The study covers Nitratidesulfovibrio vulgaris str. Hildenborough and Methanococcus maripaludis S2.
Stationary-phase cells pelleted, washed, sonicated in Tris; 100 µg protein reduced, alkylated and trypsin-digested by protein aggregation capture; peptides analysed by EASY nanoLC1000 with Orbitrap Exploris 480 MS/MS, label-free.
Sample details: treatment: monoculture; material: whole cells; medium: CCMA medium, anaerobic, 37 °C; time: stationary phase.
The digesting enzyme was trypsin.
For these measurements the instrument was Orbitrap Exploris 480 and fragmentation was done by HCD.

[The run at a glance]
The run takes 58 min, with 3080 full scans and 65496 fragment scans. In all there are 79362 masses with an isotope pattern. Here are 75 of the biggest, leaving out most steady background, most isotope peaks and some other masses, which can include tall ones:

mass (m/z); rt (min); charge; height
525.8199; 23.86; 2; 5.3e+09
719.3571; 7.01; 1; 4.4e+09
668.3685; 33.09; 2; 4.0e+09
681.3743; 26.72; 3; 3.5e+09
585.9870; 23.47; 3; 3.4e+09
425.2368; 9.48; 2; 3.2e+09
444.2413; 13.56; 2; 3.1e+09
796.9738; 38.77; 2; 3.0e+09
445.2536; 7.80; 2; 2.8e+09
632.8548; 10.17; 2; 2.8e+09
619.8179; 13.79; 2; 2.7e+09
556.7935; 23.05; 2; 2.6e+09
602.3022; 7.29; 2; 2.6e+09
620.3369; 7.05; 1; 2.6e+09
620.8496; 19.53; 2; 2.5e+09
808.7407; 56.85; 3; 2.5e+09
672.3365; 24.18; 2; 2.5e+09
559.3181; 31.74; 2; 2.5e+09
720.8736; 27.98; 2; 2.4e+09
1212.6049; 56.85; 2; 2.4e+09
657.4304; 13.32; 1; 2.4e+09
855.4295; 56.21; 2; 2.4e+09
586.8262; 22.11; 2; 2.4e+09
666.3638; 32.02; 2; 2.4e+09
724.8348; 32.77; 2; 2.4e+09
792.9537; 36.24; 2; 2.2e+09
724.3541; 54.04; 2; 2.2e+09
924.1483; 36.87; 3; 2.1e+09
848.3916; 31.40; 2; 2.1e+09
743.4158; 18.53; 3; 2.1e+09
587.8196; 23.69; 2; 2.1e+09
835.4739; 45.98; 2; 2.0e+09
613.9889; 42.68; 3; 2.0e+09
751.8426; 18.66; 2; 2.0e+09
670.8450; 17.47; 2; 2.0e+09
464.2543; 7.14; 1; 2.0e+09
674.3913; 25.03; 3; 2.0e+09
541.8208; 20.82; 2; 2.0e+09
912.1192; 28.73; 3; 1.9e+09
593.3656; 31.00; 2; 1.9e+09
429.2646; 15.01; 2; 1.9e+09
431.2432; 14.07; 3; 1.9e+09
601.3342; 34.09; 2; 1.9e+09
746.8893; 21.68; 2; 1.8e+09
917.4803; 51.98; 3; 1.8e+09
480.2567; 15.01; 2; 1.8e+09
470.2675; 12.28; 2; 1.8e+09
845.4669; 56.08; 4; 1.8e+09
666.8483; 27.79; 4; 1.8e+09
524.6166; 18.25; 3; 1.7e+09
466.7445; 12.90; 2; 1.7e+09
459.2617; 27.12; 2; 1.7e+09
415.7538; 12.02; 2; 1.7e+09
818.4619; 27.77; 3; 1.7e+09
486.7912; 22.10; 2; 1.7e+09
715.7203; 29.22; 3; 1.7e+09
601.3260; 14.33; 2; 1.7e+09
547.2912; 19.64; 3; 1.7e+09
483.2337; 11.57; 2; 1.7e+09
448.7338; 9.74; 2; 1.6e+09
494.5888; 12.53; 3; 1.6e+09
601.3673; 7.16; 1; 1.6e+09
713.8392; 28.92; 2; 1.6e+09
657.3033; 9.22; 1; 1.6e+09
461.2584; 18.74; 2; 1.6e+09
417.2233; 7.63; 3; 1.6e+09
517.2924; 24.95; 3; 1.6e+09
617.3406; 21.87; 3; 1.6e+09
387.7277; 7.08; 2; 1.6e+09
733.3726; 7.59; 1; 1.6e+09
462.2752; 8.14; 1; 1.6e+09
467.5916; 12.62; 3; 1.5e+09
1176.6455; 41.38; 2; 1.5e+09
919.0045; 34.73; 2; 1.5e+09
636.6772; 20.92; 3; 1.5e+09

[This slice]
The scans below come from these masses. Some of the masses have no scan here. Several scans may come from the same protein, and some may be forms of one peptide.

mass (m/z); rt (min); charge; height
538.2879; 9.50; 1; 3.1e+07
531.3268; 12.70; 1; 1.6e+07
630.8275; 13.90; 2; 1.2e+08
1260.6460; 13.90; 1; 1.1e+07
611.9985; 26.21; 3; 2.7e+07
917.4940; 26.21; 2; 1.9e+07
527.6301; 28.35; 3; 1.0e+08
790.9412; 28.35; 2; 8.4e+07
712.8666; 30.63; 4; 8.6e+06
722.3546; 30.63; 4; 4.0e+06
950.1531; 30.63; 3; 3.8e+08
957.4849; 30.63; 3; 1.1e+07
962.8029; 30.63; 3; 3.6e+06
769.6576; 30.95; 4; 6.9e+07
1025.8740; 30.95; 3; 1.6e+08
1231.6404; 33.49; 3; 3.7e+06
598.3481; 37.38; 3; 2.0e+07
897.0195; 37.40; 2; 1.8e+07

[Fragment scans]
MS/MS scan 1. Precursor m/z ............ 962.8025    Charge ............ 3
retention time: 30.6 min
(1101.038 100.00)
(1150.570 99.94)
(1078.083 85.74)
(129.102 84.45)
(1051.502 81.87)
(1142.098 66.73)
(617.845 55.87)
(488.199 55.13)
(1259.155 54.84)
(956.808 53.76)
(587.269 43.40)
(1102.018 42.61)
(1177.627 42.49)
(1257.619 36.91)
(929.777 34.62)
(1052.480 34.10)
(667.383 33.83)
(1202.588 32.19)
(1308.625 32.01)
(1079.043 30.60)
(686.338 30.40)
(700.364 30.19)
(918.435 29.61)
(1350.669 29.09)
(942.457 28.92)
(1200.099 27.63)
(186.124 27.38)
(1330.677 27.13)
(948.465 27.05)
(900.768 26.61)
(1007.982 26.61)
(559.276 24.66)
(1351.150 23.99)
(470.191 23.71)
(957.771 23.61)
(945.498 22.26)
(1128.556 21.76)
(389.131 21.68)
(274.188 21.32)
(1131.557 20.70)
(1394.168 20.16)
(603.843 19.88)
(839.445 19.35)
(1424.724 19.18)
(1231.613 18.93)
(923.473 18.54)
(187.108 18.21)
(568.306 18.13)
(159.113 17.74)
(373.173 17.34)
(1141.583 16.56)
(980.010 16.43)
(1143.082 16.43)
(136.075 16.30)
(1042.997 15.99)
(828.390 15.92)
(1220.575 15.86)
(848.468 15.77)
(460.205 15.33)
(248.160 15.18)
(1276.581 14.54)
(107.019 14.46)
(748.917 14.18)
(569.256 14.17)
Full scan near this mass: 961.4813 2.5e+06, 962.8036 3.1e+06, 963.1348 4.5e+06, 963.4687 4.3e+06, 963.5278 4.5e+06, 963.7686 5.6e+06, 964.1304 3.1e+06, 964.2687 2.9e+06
Fragment ions: 248.160 y2; 945.498 y9; 1007.982 y19 2+; 1051.502 y20 2+; 1101.038 y21 2+; 1150.570 y22 2+; 1200.099 y23 2+; 1257.619 y24 2+; 900.768 y26 3+; 1394.168 y27 2+; 929.777 y27 3+; 187.108 b2; 373.173 b4; 488.199 b5; 587.269 b6; 686.338 b7; 828.390 b16 2+; 1220.575 b24 2+; 129.102 y1-H2O; 559.276 y5-NH3; 1042.997 y20-NH3 2+; 470.191 b5-H2O; 569.256 b6-H2O; 159.113 a2; 460.205 a5; 956.808 parent-H2O 3+; 389.131 int SGED
Suggested sequence: VSGEDVVVSGANKEFVGQTAANIEQATK + a potassium ion in place of a proton (+37.956 Da) (site open)
Confidence: low, 40%

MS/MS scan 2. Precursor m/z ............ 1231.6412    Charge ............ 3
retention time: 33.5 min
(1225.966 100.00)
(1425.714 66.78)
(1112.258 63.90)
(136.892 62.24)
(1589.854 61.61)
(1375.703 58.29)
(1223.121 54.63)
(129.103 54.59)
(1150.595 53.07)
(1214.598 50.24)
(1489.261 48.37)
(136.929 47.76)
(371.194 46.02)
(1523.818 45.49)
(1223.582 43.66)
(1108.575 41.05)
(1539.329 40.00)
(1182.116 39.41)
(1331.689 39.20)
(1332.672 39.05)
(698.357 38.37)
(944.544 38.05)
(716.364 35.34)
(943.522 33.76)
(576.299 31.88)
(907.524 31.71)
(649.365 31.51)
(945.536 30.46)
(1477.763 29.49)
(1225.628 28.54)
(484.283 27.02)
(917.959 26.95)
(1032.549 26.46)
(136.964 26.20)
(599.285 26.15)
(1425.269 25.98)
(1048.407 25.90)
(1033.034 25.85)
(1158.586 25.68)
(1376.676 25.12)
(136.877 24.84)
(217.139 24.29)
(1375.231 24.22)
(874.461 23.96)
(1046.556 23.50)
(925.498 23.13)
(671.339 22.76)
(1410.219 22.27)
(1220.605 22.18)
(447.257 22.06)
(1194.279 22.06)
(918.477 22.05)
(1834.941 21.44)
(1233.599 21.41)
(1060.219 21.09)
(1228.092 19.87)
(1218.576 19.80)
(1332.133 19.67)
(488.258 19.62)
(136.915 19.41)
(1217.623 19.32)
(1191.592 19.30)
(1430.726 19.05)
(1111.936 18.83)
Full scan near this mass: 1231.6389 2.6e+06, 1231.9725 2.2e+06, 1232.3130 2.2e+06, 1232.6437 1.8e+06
Fragment ions: 447.257 y4; 576.299 y5; 874.461 y8; 1046.556 y10; 1477.763 y14; 1033.034 y20 2+; 1375.703 y27 2+; 1489.261 y29 2+; 716.364 b7; 943.522 b9; 1430.726 b14; 1108.575 b22 2+; 1182.116 b23 2+; 1410.219 b28 2+; 129.103 y1-H2O; 1214.598 y12-NH3; 599.285 b6-H2O; 698.357 b7-H2O; 1223.121 b24-NH3 2+; 217.139 a2; 1225.628 parent-H2O 3+; 1225.966 parent-NH3 3+; 371.194 int IEQ
Suggested sequence: IMDGVTVKVSGEDVVVSGAN(deam)KEFVGQTAANIEQATK
Confidence: moderate, 70%
Close rivals: IMDGVTVKVSGEDVVVSGANKEFVGQ(deam)TAANIEQATK (very low, 5%)

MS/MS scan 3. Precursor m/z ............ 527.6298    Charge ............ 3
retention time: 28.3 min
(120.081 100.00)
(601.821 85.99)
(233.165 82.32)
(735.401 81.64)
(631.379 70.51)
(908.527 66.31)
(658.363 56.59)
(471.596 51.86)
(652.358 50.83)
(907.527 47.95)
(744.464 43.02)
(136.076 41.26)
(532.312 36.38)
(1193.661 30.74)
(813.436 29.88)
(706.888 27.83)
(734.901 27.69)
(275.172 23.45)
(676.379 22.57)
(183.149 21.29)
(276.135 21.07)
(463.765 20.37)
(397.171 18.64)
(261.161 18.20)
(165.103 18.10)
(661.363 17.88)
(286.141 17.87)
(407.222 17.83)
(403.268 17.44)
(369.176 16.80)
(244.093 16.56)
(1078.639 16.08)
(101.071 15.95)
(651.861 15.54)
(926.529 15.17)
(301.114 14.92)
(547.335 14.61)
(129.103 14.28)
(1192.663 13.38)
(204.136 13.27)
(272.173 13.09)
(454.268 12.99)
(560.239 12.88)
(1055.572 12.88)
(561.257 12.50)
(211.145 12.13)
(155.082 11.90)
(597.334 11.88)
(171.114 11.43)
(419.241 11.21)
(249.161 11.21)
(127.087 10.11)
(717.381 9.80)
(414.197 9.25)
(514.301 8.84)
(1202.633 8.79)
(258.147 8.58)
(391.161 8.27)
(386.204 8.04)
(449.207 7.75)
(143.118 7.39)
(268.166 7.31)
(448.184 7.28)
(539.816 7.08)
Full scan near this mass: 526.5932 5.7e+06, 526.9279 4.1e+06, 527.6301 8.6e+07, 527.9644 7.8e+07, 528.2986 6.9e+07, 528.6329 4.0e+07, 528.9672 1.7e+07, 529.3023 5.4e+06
Fragment ions: 204.136 y2; 275.172 y3; 403.268 y4; 532.312 y5; 631.379 y6; 744.464 y7; 907.527 y8; 454.268 y8 2+; 1192.663 y11; 261.161 b2; 129.103 y1-H2O; 258.147 y3-NH3; 514.301 y5-H2O; 651.861 y12-H2O 2+; 652.358 y12-NH3 2+; 233.165 a2; 286.141 int DGI; 301.114 int QDG; 386.204 int EKAG; 391.161 int FQD; 414.197 int QDGI; 448.184 int FQDG; 449.207 int DGIY; 101.071 imm Q; 120.081 imm F; 136.076 imm Y
Suggested sequence: IFQDGIYIVEKAGK
Confidence: very high, 99%
Another precursor seems to contribute: IGPLFEIHEKFPR, charge 3, m/z 528.30; its peaks: 171.114 b2; 268.166 b3; 272.173 y2; 419.241 y3; 547.335 y4; 676.379 y5; 813.436 y6; 926.529 y7; 1055.572 y8; 1202.633 y9

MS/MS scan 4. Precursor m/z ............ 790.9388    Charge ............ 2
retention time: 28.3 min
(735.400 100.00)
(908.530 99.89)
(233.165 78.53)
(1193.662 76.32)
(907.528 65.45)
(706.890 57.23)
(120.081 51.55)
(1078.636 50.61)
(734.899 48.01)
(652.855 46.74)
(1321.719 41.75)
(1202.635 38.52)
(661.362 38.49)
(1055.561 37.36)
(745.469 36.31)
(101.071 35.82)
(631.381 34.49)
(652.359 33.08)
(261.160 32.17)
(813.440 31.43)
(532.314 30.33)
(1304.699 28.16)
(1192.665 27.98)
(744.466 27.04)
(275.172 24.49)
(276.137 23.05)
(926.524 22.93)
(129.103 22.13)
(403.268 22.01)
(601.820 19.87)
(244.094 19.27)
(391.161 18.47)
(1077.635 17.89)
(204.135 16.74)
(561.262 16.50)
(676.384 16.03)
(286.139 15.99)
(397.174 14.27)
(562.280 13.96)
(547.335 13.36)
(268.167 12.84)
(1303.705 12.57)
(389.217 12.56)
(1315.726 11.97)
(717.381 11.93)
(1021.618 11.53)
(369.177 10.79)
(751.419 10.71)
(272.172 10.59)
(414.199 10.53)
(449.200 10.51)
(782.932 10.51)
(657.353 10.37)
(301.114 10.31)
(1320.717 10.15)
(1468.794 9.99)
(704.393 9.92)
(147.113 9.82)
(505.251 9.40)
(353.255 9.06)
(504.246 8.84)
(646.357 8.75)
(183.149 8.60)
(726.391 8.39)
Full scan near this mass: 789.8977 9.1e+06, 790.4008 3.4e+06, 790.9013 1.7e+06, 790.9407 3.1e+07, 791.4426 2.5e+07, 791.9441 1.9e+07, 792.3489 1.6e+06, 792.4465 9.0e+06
The same neutral mass as scan 3, at another charge and at about the same time. Shared peaks include scan 3's y2, y3, y4, y5, y6, y7, y8 and y11.
Fragment ions: 147.113 y1; 204.135 y2; 275.172 y3; 403.268 y4; 532.314 y5; 631.381 y6; 744.466 y7; 907.528 y8; 1077.635 y10; 1192.665 y11; 1320.717 y12; 261.160 b2; 389.217 b3; 504.246 b4; 561.262 b5; 129.103 y1-H2O; 1303.705 y12-NH3; 233.165 a2; 286.139 int DGI; 301.114 int QDG; 391.161 int FQD; 414.199 int QDGI; 101.071 imm Q; 120.081 imm F
Suggested sequence: IFQDGIYIVEKAGK
Confidence: very high, 99%

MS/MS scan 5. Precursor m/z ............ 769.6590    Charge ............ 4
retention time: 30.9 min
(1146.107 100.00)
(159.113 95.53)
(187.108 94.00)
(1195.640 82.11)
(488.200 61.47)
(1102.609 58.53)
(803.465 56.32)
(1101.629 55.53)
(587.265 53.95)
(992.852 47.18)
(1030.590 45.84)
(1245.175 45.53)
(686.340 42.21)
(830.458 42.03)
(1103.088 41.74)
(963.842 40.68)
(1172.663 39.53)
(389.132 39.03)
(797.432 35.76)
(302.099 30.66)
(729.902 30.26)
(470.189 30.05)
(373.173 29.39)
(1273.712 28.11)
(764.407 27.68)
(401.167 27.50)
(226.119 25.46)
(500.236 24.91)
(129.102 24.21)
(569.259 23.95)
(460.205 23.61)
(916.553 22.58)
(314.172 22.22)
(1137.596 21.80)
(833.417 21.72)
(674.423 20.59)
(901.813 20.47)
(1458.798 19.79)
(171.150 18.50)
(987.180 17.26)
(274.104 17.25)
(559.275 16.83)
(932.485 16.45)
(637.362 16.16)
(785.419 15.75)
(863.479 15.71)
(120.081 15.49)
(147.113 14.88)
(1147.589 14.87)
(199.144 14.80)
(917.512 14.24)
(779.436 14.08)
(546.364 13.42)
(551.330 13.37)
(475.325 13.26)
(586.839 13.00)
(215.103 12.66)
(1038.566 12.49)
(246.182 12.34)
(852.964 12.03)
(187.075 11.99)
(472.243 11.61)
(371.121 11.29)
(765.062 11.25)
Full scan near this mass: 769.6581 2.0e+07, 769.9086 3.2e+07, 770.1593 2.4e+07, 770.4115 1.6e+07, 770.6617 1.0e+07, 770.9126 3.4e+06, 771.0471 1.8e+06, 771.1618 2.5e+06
Fragment ions: 147.113 y1; 246.182 y2; 475.325 y4; 159.113 y4 3+; 546.364 y5; 674.423 y6; 803.465 y7; 916.553 y8; 1030.590 y9; 1101.629 y10; 1172.663 y11; 586.839 y11 2+; 1273.712 y12; 637.362 y12 2+; 1458.798 y14; 729.902 y14 2+; 779.436 y15 2+; 852.964 y16 2+; 1038.566 y19 2+; 1146.107 y22 2+; 764.407 y22 3+; 1195.640 y23 2+; 797.432 y23 3+; 1245.175 y24 2+; 830.458 y24 3+; 863.479 y25 3+; 901.813 y26 3+; 963.842 y28 3+; 992.852 y29 3+; 187.108 b2; 373.173 b4; 488.200 b5; 587.265 b6; 686.340 b7; 129.102 y1-H2O; 1137.596 y22-NH3 2+; 226.119 b3-H2O; 470.189 b5-H2O; 569.259 b6-H2O; 460.205 a5; 559.275 a6; 171.150 int VV-CO; 199.144 int VV; 215.103 int DV; 274.104 int SGE; 302.099 int GED; 314.172 int DVV; 389.132 int SGED; 401.167 int GEDV; 120.081 imm F
Suggested sequence: VSGEDVVVSGANKEFVGQTAANIEQATKVK
Confidence: very high, 99%

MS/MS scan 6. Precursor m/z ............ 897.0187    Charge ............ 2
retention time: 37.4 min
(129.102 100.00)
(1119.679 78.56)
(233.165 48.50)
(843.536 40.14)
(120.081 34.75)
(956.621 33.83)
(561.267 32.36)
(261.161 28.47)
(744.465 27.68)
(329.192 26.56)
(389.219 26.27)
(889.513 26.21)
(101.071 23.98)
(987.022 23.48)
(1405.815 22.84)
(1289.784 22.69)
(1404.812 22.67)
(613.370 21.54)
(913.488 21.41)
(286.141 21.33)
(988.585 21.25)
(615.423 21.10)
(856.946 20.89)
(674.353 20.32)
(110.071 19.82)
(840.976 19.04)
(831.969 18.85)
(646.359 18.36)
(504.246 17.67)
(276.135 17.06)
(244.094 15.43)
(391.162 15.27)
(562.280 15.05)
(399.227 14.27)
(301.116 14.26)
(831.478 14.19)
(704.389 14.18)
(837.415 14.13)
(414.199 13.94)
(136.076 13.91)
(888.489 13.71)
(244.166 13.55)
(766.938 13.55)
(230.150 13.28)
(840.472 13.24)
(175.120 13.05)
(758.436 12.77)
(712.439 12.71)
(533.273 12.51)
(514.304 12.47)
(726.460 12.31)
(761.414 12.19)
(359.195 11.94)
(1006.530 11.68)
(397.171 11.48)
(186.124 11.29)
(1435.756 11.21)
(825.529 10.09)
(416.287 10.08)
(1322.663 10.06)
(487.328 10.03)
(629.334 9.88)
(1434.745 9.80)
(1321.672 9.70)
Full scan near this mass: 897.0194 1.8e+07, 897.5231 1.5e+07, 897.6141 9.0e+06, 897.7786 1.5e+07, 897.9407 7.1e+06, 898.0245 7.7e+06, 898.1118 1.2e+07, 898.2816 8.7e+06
Relative to scan 3, the neutral mass is about 212.16 Da heavier. Recurring here: that scan's b2. Moved by the same mass: scan 3's y2 to 416.287 (y4 here), y3 to 487.328 (y5 here), y4 to 615.423 (y6 here), y5 to 744.465 (y7 here), y6 to 843.536 (y8 here).
Fragment ions: 416.287 y4; 487.328 y5; 615.423 y6; 744.465 y7; 843.536 y8; 956.621 y9; 1119.679 y10; 1289.784 y12; 1404.812 y13; 766.938 y14 2+; 840.472 y15 2+; 261.161 b2; 389.219 b3; 504.246 b4; 561.267 b5; 674.353 b6; 837.415 b7; 825.529 y8-H2O; 233.165 a2; 533.273 a5; 646.359 a6; 186.124 int GK; 244.094 int QD; 276.135 int FQ; 286.141 int DGI; 301.116 int QDG; 391.162 int FQD; 414.199 int QDGI; 101.071 imm Q; 120.081 imm F; 136.076 imm Y; 840.976 y15 2+ isotope; 1405.815 y13 isotope
Suggested sequence: IFQDGIYIVEKAGKVL
Confidence: very high, 99%

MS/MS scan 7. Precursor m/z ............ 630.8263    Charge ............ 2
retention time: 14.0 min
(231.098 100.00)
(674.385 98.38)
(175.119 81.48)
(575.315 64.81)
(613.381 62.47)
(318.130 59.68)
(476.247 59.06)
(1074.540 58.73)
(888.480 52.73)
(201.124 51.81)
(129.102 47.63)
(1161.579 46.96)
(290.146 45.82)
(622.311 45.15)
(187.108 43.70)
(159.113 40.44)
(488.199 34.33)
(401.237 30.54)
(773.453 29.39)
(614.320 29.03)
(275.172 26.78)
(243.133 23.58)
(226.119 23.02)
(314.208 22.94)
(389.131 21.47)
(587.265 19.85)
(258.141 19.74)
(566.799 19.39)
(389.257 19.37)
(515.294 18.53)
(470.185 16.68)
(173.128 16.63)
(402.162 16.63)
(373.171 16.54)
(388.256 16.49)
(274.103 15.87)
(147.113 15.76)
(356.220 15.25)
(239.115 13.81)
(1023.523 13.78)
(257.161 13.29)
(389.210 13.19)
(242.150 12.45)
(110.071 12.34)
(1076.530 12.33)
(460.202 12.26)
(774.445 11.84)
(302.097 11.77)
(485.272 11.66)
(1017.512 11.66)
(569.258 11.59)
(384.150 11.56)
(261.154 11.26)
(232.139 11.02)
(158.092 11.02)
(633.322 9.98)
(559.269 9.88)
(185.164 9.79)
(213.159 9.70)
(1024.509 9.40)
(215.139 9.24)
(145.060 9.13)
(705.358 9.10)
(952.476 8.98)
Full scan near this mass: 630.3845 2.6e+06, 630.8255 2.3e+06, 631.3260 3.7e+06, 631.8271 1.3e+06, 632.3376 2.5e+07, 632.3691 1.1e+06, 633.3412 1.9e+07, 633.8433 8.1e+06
Compared with scan 5, this peptide measures about 1814.97 Da lighter. The peaks in common include scan 5's b2, b4, b5, b6 and y1.
Fragment ions: 147.113 y1; 261.154 y2; 389.210 y4; 476.247 y5; 575.315 y6; 674.385 y7; 773.453 y8; 888.480 y9; 1017.512 y10; 1074.540 y11; 1161.579 y12; 187.108 b2; 373.171 b4; 488.199 b5; 587.265 b6; 129.102 y1-H2O; 226.119 b3-H2O; 470.185 b5-H2O; 569.258 b6-H2O; 159.113 a2; 460.202 a5; 559.269 a6; 622.311 parent-NH3 2+; 145.060 int SG; 274.103 int SGE; 302.097 int GED; 389.131 int SGED
Suggested sequence: VSGEDVVVSGANK
Confidence: very high, 99%

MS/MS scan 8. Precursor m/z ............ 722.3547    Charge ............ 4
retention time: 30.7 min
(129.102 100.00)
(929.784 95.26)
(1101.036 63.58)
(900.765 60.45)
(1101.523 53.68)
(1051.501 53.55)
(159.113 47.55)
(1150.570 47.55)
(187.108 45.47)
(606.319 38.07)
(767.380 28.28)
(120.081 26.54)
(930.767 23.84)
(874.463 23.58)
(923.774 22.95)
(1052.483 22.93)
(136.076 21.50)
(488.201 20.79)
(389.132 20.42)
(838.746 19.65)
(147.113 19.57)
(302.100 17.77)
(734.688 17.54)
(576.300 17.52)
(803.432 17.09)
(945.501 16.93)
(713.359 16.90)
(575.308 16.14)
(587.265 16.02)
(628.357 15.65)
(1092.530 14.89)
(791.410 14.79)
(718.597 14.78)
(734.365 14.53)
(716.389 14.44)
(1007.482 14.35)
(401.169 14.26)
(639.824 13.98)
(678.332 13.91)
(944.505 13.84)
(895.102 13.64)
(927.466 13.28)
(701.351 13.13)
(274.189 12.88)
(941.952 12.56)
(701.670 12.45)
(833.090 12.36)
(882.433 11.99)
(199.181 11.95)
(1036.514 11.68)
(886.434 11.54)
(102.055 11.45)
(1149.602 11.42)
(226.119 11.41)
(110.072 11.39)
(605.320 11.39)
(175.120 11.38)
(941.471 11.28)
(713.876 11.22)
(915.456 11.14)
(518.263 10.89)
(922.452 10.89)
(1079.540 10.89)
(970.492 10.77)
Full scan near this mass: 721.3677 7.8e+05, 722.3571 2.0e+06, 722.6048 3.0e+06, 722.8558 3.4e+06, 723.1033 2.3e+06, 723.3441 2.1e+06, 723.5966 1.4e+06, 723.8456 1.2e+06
Fragment ions: 147.113 y1; 576.300 y5; 803.432 y7; 874.463 y8; 945.501 y9; 1051.501 y20 2+; 1101.036 y21 2+; 734.365 y21 3+; 1150.570 y22 2+; 767.380 y22 3+; 838.746 y24 3+; 900.765 y26 3+; 929.784 y27 3+; 187.108 b2; 488.201 b5; 587.265 b6; 129.102 y1-H2O; 1092.530 y21-NH3 2+; 226.119 b3-H2O; 159.113 a2; 302.100 int GED; 389.132 int SGED; 401.169 int GEDV; 102.055 imm E; 120.081 imm F
Suggested sequence: VSGEDVVVSGANKEFVGQTAANIEQATK plus a potassium ion in place of a proton (+37.956 Da), site not determined
Confidence: low, 40%

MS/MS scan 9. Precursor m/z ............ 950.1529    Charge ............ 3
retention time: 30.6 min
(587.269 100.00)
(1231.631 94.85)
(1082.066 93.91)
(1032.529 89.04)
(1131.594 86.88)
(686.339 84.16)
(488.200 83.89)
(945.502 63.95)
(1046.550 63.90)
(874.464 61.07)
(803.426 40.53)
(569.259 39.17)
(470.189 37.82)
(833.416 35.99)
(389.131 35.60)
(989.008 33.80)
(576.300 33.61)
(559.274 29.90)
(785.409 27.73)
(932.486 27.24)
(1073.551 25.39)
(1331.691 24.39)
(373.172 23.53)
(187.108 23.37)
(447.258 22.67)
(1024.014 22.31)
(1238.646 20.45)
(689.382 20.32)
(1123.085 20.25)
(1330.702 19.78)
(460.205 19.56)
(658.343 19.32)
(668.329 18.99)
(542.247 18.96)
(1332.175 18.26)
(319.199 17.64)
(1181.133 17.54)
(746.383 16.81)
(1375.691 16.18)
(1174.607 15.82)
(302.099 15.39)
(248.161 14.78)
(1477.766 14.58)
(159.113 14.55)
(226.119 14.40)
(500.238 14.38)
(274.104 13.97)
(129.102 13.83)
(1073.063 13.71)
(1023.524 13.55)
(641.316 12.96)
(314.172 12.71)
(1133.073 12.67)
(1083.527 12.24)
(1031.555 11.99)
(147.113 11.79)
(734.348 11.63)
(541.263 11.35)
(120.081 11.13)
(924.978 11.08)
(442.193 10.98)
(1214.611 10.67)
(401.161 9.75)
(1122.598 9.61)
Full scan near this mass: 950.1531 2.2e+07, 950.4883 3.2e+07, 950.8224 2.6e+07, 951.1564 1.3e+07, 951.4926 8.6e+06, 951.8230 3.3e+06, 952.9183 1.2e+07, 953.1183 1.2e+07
Relative to scan 5, this peptide measures about 227.17 Da lighter. Shared peaks include that scan's b2, b4, b5, b6, b7 and y1. Moved by the same mass: scan 5's y4 to 248.161 (y2 here), y5 to 319.199 (y3 here), y6 to 447.258 (y4 here), y7 to 576.300 (y5 here), y8 to 689.382 (y6 here).
Fragment ions: 147.113 y1; 248.161 y2; 319.199 y3; 447.258 y4; 576.300 y5; 689.382 y6; 803.426 y7; 874.464 y8; 945.502 y9; 1046.550 y10; 1174.607 y11; 1231.631 y12; 1330.702 y13; 1477.766 y14; 924.978 y17 2+; 989.008 y19 2+; 1032.529 y20 2+; 1082.066 y21 2+; 1131.594 y22 2+; 1181.133 y23 2+; 1238.646 y24 2+; 187.108 b2; 373.172 b4; 488.200 b5; 587.269 b6; 686.339 b7; 785.409 b8; 129.102 y1-H2O; 559.274 y5-NH3; 1214.611 y12-NH3; 1024.014 y20-NH3 2+; 1073.063 y21-H2O 2+; 1073.551 y21-NH3 2+; 1122.598 y22-H2O 2+; 1123.085 y22-NH3 2+; 226.119 b3-H2O; 470.189 b5-H2O; 569.259 b6-H2O; 668.329 b7-H2O; 159.113 a2; 460.205 a5; 658.343 a7; 274.104 int SGE; 302.099 int GED; 314.172 int DVV; 389.131 int SGED; 120.081 imm F
Suggested sequence: VSGEDVVVSGANKEFVGQTAANIEQATK
Confidence: very high, 99%

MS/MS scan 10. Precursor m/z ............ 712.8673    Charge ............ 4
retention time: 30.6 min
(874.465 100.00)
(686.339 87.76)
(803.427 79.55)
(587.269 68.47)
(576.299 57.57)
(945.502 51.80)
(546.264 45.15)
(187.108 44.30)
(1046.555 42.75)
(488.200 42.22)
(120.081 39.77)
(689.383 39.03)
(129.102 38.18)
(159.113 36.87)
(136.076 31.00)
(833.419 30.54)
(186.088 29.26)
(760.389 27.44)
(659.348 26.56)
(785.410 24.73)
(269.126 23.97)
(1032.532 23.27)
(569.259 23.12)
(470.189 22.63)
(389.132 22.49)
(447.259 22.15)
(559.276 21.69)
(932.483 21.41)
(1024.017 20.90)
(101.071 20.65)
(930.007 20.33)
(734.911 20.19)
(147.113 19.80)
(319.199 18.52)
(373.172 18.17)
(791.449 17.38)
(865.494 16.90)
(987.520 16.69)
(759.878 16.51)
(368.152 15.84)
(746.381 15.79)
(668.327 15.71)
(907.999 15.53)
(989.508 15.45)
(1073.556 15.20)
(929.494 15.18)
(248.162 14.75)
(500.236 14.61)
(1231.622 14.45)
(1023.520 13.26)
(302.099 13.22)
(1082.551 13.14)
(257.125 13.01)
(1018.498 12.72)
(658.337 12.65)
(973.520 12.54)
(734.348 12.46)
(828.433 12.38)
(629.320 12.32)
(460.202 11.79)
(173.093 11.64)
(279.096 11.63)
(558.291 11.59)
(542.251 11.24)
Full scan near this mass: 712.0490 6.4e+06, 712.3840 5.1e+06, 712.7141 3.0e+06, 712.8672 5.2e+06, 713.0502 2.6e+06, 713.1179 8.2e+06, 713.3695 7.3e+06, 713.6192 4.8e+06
The same neutral mass as scan 9, in a different charge state and at about the same time. The peaks in common include that scan's y5, y6, y7, y8, y9, y10, y12 and y20 2+.
Fragment ions: 147.113 y1; 248.162 y2; 319.199 y3; 447.259 y4; 576.299 y5; 689.383 y6; 803.427 y7; 874.465 y8; 945.502 y9; 1046.555 y10; 1231.622 y12; 1032.532 y20 2+; 187.108 b2; 373.172 b4; 488.200 b5; 587.269 b6; 686.339 b7; 785.410 b8; 759.878 b15 2+; 1023.520 b21 2+; 129.102 y1-H2O; 558.291 y5-H2O; 559.276 y5-NH3; 1024.017 y20-NH3 2+; 1073.556 y21-NH3 2+; 470.189 b5-H2O; 569.259 b6-H2O; 668.327 b7-H2O; 159.113 a2; 460.202 a5; 173.093 int TA; 186.088 int AN; 257.125 int AAN; 302.099 int GED; 389.132 int SGED; 101.071 imm Q; 120.081 imm F
Suggested sequence: VSGEDVVVSGANKEFVGQTAANIEQATK
Confidence: very high, 99%

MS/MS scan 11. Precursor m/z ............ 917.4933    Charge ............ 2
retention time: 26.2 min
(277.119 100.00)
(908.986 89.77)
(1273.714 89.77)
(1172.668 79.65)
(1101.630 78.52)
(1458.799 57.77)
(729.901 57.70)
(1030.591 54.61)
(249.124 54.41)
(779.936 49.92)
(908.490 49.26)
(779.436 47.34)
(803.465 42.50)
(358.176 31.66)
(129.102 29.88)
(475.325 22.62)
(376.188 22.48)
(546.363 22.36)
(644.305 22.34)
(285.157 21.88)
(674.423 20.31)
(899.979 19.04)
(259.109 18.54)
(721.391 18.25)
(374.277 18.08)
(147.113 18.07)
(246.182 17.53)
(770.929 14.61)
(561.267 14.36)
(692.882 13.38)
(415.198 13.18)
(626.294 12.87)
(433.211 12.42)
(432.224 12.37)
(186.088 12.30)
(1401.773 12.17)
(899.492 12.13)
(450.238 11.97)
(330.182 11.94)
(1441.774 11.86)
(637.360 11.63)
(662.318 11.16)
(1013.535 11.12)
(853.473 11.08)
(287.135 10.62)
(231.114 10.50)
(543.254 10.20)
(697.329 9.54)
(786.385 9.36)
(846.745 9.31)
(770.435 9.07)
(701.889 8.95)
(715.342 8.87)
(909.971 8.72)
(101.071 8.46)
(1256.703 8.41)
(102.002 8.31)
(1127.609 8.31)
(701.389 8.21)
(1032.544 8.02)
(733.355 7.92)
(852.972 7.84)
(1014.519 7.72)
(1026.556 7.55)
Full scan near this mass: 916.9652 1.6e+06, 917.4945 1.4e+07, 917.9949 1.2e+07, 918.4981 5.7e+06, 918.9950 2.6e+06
Compared with scan 5, this peptide measures about 1241.63 Da lighter. Recurring here: that scan's y10, y11, y12, y12 2+, y14, y14 2+, y15 2+ and y16 2+.
Fragment ions: 147.113 y1; 246.182 y2; 374.277 y3; 475.325 y4; 546.363 y5; 674.423 y6; 803.465 y7; 1030.591 y9; 1101.630 y10; 1172.668 y11; 1273.714 y12; 637.360 y12 2+; 1401.773 y13; 701.389 y13 2+; 1458.799 y14; 729.901 y14 2+; 779.436 y15 2+; 852.972 y16 2+; 277.119 b2; 376.188 b3; 433.211 b4; 561.267 b5; 662.318 b6; 733.355 b7; 129.102 y1-H2O; 692.882 y13-NH3 2+; 1441.774 y14-NH3; 721.391 y14-NH3 2+; 770.435 y15-H2O 2+; 770.929 y15-NH3 2+; 259.109 b2-H2O; 358.176 b3-H2O; 415.198 b4-H2O; 543.254 b5-H2O; 644.305 b6-H2O; 715.342 b7-H2O; 786.385 b8-H2O; 249.124 a2; 908.490 parent-H2O 2+; 908.986 parent-NH3 2+; 186.088 int GQ; 285.157 int VGQ; 287.135 int GQT; 432.224 int FVGQ; 101.071 imm Q; 701.889 y13 2+ isotope; 779.936 y15 2+ isotope; 853.473 y16 2+ isotope
Suggested sequence: EFVGQTAANIEQATKVK
Confidence: very high, 99%

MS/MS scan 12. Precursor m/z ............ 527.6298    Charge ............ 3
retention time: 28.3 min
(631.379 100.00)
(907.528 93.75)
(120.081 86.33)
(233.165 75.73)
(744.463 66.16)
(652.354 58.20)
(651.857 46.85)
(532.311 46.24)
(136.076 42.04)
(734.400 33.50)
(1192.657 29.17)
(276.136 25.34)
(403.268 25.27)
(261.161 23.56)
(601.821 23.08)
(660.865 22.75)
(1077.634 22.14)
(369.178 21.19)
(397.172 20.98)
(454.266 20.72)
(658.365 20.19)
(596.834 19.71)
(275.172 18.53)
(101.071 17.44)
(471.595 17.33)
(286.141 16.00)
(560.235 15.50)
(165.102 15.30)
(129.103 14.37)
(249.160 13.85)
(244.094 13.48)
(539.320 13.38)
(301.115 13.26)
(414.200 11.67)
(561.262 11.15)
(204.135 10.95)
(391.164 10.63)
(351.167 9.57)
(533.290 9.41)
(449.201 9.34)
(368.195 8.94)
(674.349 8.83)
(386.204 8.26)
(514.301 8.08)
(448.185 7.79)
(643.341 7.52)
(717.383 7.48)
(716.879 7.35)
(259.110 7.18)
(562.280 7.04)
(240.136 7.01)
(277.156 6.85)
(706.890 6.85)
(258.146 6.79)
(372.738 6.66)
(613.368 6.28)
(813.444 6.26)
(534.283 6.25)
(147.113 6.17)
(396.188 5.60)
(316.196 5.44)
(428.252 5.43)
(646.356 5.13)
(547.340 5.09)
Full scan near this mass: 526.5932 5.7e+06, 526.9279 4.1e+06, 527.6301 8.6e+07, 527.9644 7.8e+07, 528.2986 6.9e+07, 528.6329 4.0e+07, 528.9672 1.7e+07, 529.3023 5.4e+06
Same precursor as scan 3 and at about the same time. Recurring here: scan 3's y3, y4, y5, y6, y7, y8, y8 2+ and y11.
Fragment ions: 147.113 y1; 204.135 y2; 275.172 y3; 403.268 y4; 532.311 y5; 631.379 y6; 316.196 y6 2+; 744.463 y7; 372.738 y7 2+; 907.528 y8; 454.266 y8 2+; 1077.634 y10; 539.320 y10 2+; 1192.657 y11; 596.834 y11 2+; 660.865 y12 2+; 734.400 y13 2+; 261.161 b2; 674.349 b6; 129.103 y1-H2O; 258.146 y3-NH3; 514.301 y5-H2O; 613.368 y6-H2O; 651.857 y12-H2O 2+; 652.354 y12-NH3 2+; 233.165 a2; 646.356 a6; 244.094 int QD; 249.160 int IY-CO; 276.136 int FQ; 277.156 int IY; 286.141 int DGI; 301.115 int QDG; 386.204 int EKAG; 391.164 int FQD; 414.200 int QDGI; 428.252 int VEKA; 448.185 int FQDG; 449.201 int DGIY; 101.071 imm Q; 120.081 imm F; 136.076 imm Y
Suggested sequence: IFQDGIYIVEKAGK
Confidence: very high, 99%

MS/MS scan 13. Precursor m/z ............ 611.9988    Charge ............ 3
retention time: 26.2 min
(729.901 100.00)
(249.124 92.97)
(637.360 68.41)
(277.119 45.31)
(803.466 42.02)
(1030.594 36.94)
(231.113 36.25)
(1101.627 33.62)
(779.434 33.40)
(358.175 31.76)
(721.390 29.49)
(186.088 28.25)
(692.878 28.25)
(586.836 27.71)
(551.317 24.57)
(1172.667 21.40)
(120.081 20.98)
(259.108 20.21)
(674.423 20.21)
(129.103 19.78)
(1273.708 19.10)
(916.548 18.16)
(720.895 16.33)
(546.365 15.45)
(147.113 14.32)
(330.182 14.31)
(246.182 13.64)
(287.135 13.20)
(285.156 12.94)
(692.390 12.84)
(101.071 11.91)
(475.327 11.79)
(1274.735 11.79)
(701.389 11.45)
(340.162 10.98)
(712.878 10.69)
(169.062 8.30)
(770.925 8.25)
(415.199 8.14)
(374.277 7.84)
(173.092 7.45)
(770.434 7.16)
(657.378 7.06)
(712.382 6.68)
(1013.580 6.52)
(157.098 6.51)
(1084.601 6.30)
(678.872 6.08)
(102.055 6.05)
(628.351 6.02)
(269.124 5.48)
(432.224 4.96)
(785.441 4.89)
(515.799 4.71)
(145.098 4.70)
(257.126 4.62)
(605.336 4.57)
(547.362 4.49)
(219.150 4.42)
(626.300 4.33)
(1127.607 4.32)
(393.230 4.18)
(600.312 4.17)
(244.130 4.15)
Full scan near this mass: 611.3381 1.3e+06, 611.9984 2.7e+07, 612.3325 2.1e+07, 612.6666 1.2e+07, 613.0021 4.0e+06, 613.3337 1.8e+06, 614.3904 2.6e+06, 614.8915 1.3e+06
The same neutral mass as scan 11, in a different charge state and at about the same time. The peaks in common include scan 11's y9, y10, y11, y12, y12 2+, y13 2+, y14 2+ and y15 2+.
Fragment ions: 147.113 y1; 246.182 y2; 374.277 y3; 475.327 y4; 546.365 y5; 674.423 y6; 803.466 y7; 916.548 y8; 1030.594 y9; 515.799 y9 2+; 1101.627 y10; 551.317 y10 2+; 1172.667 y11; 586.836 y11 2+; 1273.708 y12; 637.360 y12 2+; 701.389 y13 2+; 729.901 y14 2+; 779.434 y15 2+; 277.119 b2; 129.103 y1-H2O; 393.230 y7-H2O 2+; 1084.601 y10-NH3; 628.351 y12-H2O 2+; 692.390 y13-H2O 2+; 692.878 y13-NH3 2+; 720.895 y14-H2O 2+; 721.390 y14-NH3 2+; 770.434 y15-H2O 2+; 770.925 y15-NH3 2+; 259.108 b2-H2O; 358.175 b3-H2O; 415.199 b4-H2O; 102.055 a1; 249.124 a2; 145.098 int TA-CO; 157.098 int VG; 173.092 int TA; 186.088 int GQ; 244.130 int TAA; 257.126 int AAN; 269.124 int GQT-H2O; 285.156 int VGQ; 287.135 int GQT; 432.224 int FVGQ; 101.071 imm Q; 120.081 imm F
Suggested sequence: EFVGQTAANIEQATKVK
Confidence: very high, 99%

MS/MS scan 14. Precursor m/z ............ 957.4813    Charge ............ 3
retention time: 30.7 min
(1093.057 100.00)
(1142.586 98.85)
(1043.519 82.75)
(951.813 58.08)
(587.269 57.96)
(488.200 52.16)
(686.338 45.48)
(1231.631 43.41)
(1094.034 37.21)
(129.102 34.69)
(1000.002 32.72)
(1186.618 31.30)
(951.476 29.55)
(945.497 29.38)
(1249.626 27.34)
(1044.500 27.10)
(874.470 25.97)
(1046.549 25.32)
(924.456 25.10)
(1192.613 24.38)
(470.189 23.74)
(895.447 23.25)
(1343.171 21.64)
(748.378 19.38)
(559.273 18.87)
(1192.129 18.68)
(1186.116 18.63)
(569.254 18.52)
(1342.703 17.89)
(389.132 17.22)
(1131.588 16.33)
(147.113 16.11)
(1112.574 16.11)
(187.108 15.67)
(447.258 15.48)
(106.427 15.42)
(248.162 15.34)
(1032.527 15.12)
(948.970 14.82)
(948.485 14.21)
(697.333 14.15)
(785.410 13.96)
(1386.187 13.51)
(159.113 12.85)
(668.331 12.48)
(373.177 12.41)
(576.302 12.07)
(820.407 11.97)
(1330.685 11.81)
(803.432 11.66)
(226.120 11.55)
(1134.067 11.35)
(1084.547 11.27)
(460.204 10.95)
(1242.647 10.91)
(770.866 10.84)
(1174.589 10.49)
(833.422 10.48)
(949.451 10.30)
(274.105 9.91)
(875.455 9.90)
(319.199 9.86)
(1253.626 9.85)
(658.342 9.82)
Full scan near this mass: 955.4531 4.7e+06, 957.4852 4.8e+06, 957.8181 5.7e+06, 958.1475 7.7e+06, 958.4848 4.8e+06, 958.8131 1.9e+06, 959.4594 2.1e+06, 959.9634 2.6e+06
Compared with scan 10, this peptide measures about 21.98 Da heavier. Shared peaks include scan 10's y3, y4, y5, y7, y8, y9, y10 and y12. Shifted by that mass, divided by the ion's charge: scan 10's b15 2+ to 770.866, y20 2+ to 1043.519.
Fragment ions: 147.113 y1; 248.162 y2; 319.199 y3; 447.258 y4; 576.302 y5; 803.432 y7; 874.470 y8; 945.497 y9; 1046.549 y10; 1231.631 y12; 1330.685 y13; 1000.002 y19 2+; 1043.519 y20 2+; 1093.057 y21 2+; 1142.586 y22 2+; 1192.129 y23 2+; 1249.626 y24 2+; 895.447 y26 3+; 1386.187 y27 2+; 924.456 y27 3+; 187.108 b2; 373.177 b4; 488.200 b5; 587.269 b6; 686.338 b7; 785.410 b8; 1242.647 b13; 697.333 b14 2+; 770.866 b15 2+; 820.407 b16 2+; 129.102 y1-H2O; 559.273 y5-NH3; 1084.547 y21-NH3 2+; 1134.067 y22-NH3 2+; 226.120 b3-H2O; 470.189 b5-H2O; 569.254 b6-H2O; 668.331 b7-H2O; 159.113 a2; 460.204 a5; 658.342 a7; 951.476 parent-H2O 3+; 951.813 parent-NH3 3+; 274.105 int SGE; 389.132 int SGED
Suggested sequence: VSGEDVVVSGANKEFVGQTAANIEQATK, carrying a sodium ion in place of a proton (+21.982 Da) at an undetermined site
Confidence: high, 90%

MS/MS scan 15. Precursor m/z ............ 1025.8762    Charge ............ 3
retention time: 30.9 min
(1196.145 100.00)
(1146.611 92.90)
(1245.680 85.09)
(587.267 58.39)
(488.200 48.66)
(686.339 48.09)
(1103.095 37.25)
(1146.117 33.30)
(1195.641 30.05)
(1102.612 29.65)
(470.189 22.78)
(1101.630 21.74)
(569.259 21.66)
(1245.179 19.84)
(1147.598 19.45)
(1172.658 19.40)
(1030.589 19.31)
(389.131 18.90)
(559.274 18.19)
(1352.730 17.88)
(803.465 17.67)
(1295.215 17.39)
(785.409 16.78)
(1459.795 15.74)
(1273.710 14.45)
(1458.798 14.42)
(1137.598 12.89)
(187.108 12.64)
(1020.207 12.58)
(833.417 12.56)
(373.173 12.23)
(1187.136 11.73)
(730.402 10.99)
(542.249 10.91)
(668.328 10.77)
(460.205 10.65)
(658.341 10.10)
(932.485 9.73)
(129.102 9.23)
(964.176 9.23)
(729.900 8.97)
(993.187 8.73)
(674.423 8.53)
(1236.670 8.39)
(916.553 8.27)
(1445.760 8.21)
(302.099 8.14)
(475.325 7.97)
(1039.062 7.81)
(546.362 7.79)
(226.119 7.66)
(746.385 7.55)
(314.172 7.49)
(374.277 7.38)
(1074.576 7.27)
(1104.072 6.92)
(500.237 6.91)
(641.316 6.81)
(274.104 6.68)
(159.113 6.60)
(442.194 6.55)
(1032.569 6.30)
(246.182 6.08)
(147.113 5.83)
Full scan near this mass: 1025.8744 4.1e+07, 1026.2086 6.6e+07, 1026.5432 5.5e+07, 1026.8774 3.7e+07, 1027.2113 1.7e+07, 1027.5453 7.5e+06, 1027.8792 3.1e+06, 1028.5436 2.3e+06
Same neutral mass as scan 5, in a different charge state and at about the same time. The peaks in common include that scan's y10, y11, y12, y14, y14 2+, y22 2+, y23 2+ and y24 2+.
Fragment ions: 147.113 y1; 246.182 y2; 374.277 y3; 475.325 y4; 546.362 y5; 674.423 y6; 803.465 y7; 916.553 y8; 1030.589 y9; 1101.630 y10; 1172.658 y11; 1273.710 y12; 1458.798 y14; 729.900 y14 2+; 1146.117 y22 2+; 1195.641 y23 2+; 1245.179 y24 2+; 187.108 b2; 373.173 b4; 488.200 b5; 587.267 b6; 686.339 b7; 785.409 b8; 129.102 y1-H2O; 1137.598 y22-NH3 2+; 1187.136 y23-NH3 2+; 1236.670 y24-NH3 2+; 226.119 b3-H2O; 470.189 b5-H2O; 569.259 b6-H2O; 668.328 b7-H2O; 159.113 a2; 460.205 a5; 559.274 a6; 658.341 a7; 1020.207 parent-NH3 3+; 274.104 int SGE; 302.099 int GED; 314.172 int DVV; 389.131 int SGED; 730.402 y14 2+ isotope; 1459.795 y14 isotope
Suggested sequence: VSGEDVVVSGANKEFVGQTAANIEQATKVK
Confidence: very high, 99%

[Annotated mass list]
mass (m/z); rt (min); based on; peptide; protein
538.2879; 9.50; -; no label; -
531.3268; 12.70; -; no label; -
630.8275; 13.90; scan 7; VSGEDVVVSGANK; rpl6
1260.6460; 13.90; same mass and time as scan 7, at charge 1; VSGEDVVVSGANK; rpl6
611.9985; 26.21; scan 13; EFVGQTAANIEQATKVK; rpl6
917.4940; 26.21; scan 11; EFVGQTAANIEQATKVK; rpl6
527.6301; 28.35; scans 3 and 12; IFQDGIYIVEKAGK; rpl6
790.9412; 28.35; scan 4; IFQDGIYIVEKAGK; rpl6
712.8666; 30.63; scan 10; VSGEDVVVSGANKEFVGQTAANIEQATK; rpl6
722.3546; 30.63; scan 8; VSGEDVVVSGANKEFVGQTAANIEQATK, carrying a potassium ion in place of a proton (+37.956 Da) at an undetermined site (only a guess); rpl6, if the peptide is right
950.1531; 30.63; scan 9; VSGEDVVVSGANKEFVGQTAANIEQATK; rpl6
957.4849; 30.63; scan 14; VSGEDVVVSGANKEFVGQTAANIEQATK plus a sodium ion in place of a proton (+21.982 Da), site not determined; rpl6
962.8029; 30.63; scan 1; VSGEDVVVSGANKEFVGQTAANIEQATK + a potassium ion in place of a proton (+37.956 Da) (site open) (only a guess); rpl6, if the peptide is right
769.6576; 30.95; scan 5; VSGEDVVVSGANKEFVGQTAANIEQATKVK; rpl6
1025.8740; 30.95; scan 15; VSGEDVVVSGANKEFVGQTAANIEQATKVK; rpl6
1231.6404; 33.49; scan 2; IMDGVTVKVSGEDVVVSGAN(deam)KEFVGQTAANIEQATK (uncertain); rpl6, if the peptide is right
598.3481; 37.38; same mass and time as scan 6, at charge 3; IFQDGIYIVEKAGKVL; rpl6
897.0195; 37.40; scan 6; IFQDGIYIVEKAGKVL; rpl6

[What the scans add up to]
- Scans 3, 4, 5, 6, 7, 9, 10, 11, 12, 13, 14 and 15: 6 peptides of Large ribosomal subunit protein uL6 (rpl6, Q6LXD7). These scans cover residues 132-161 and 167-182 of its 182 residues. Scans 1, 2 and 8 may belong here too.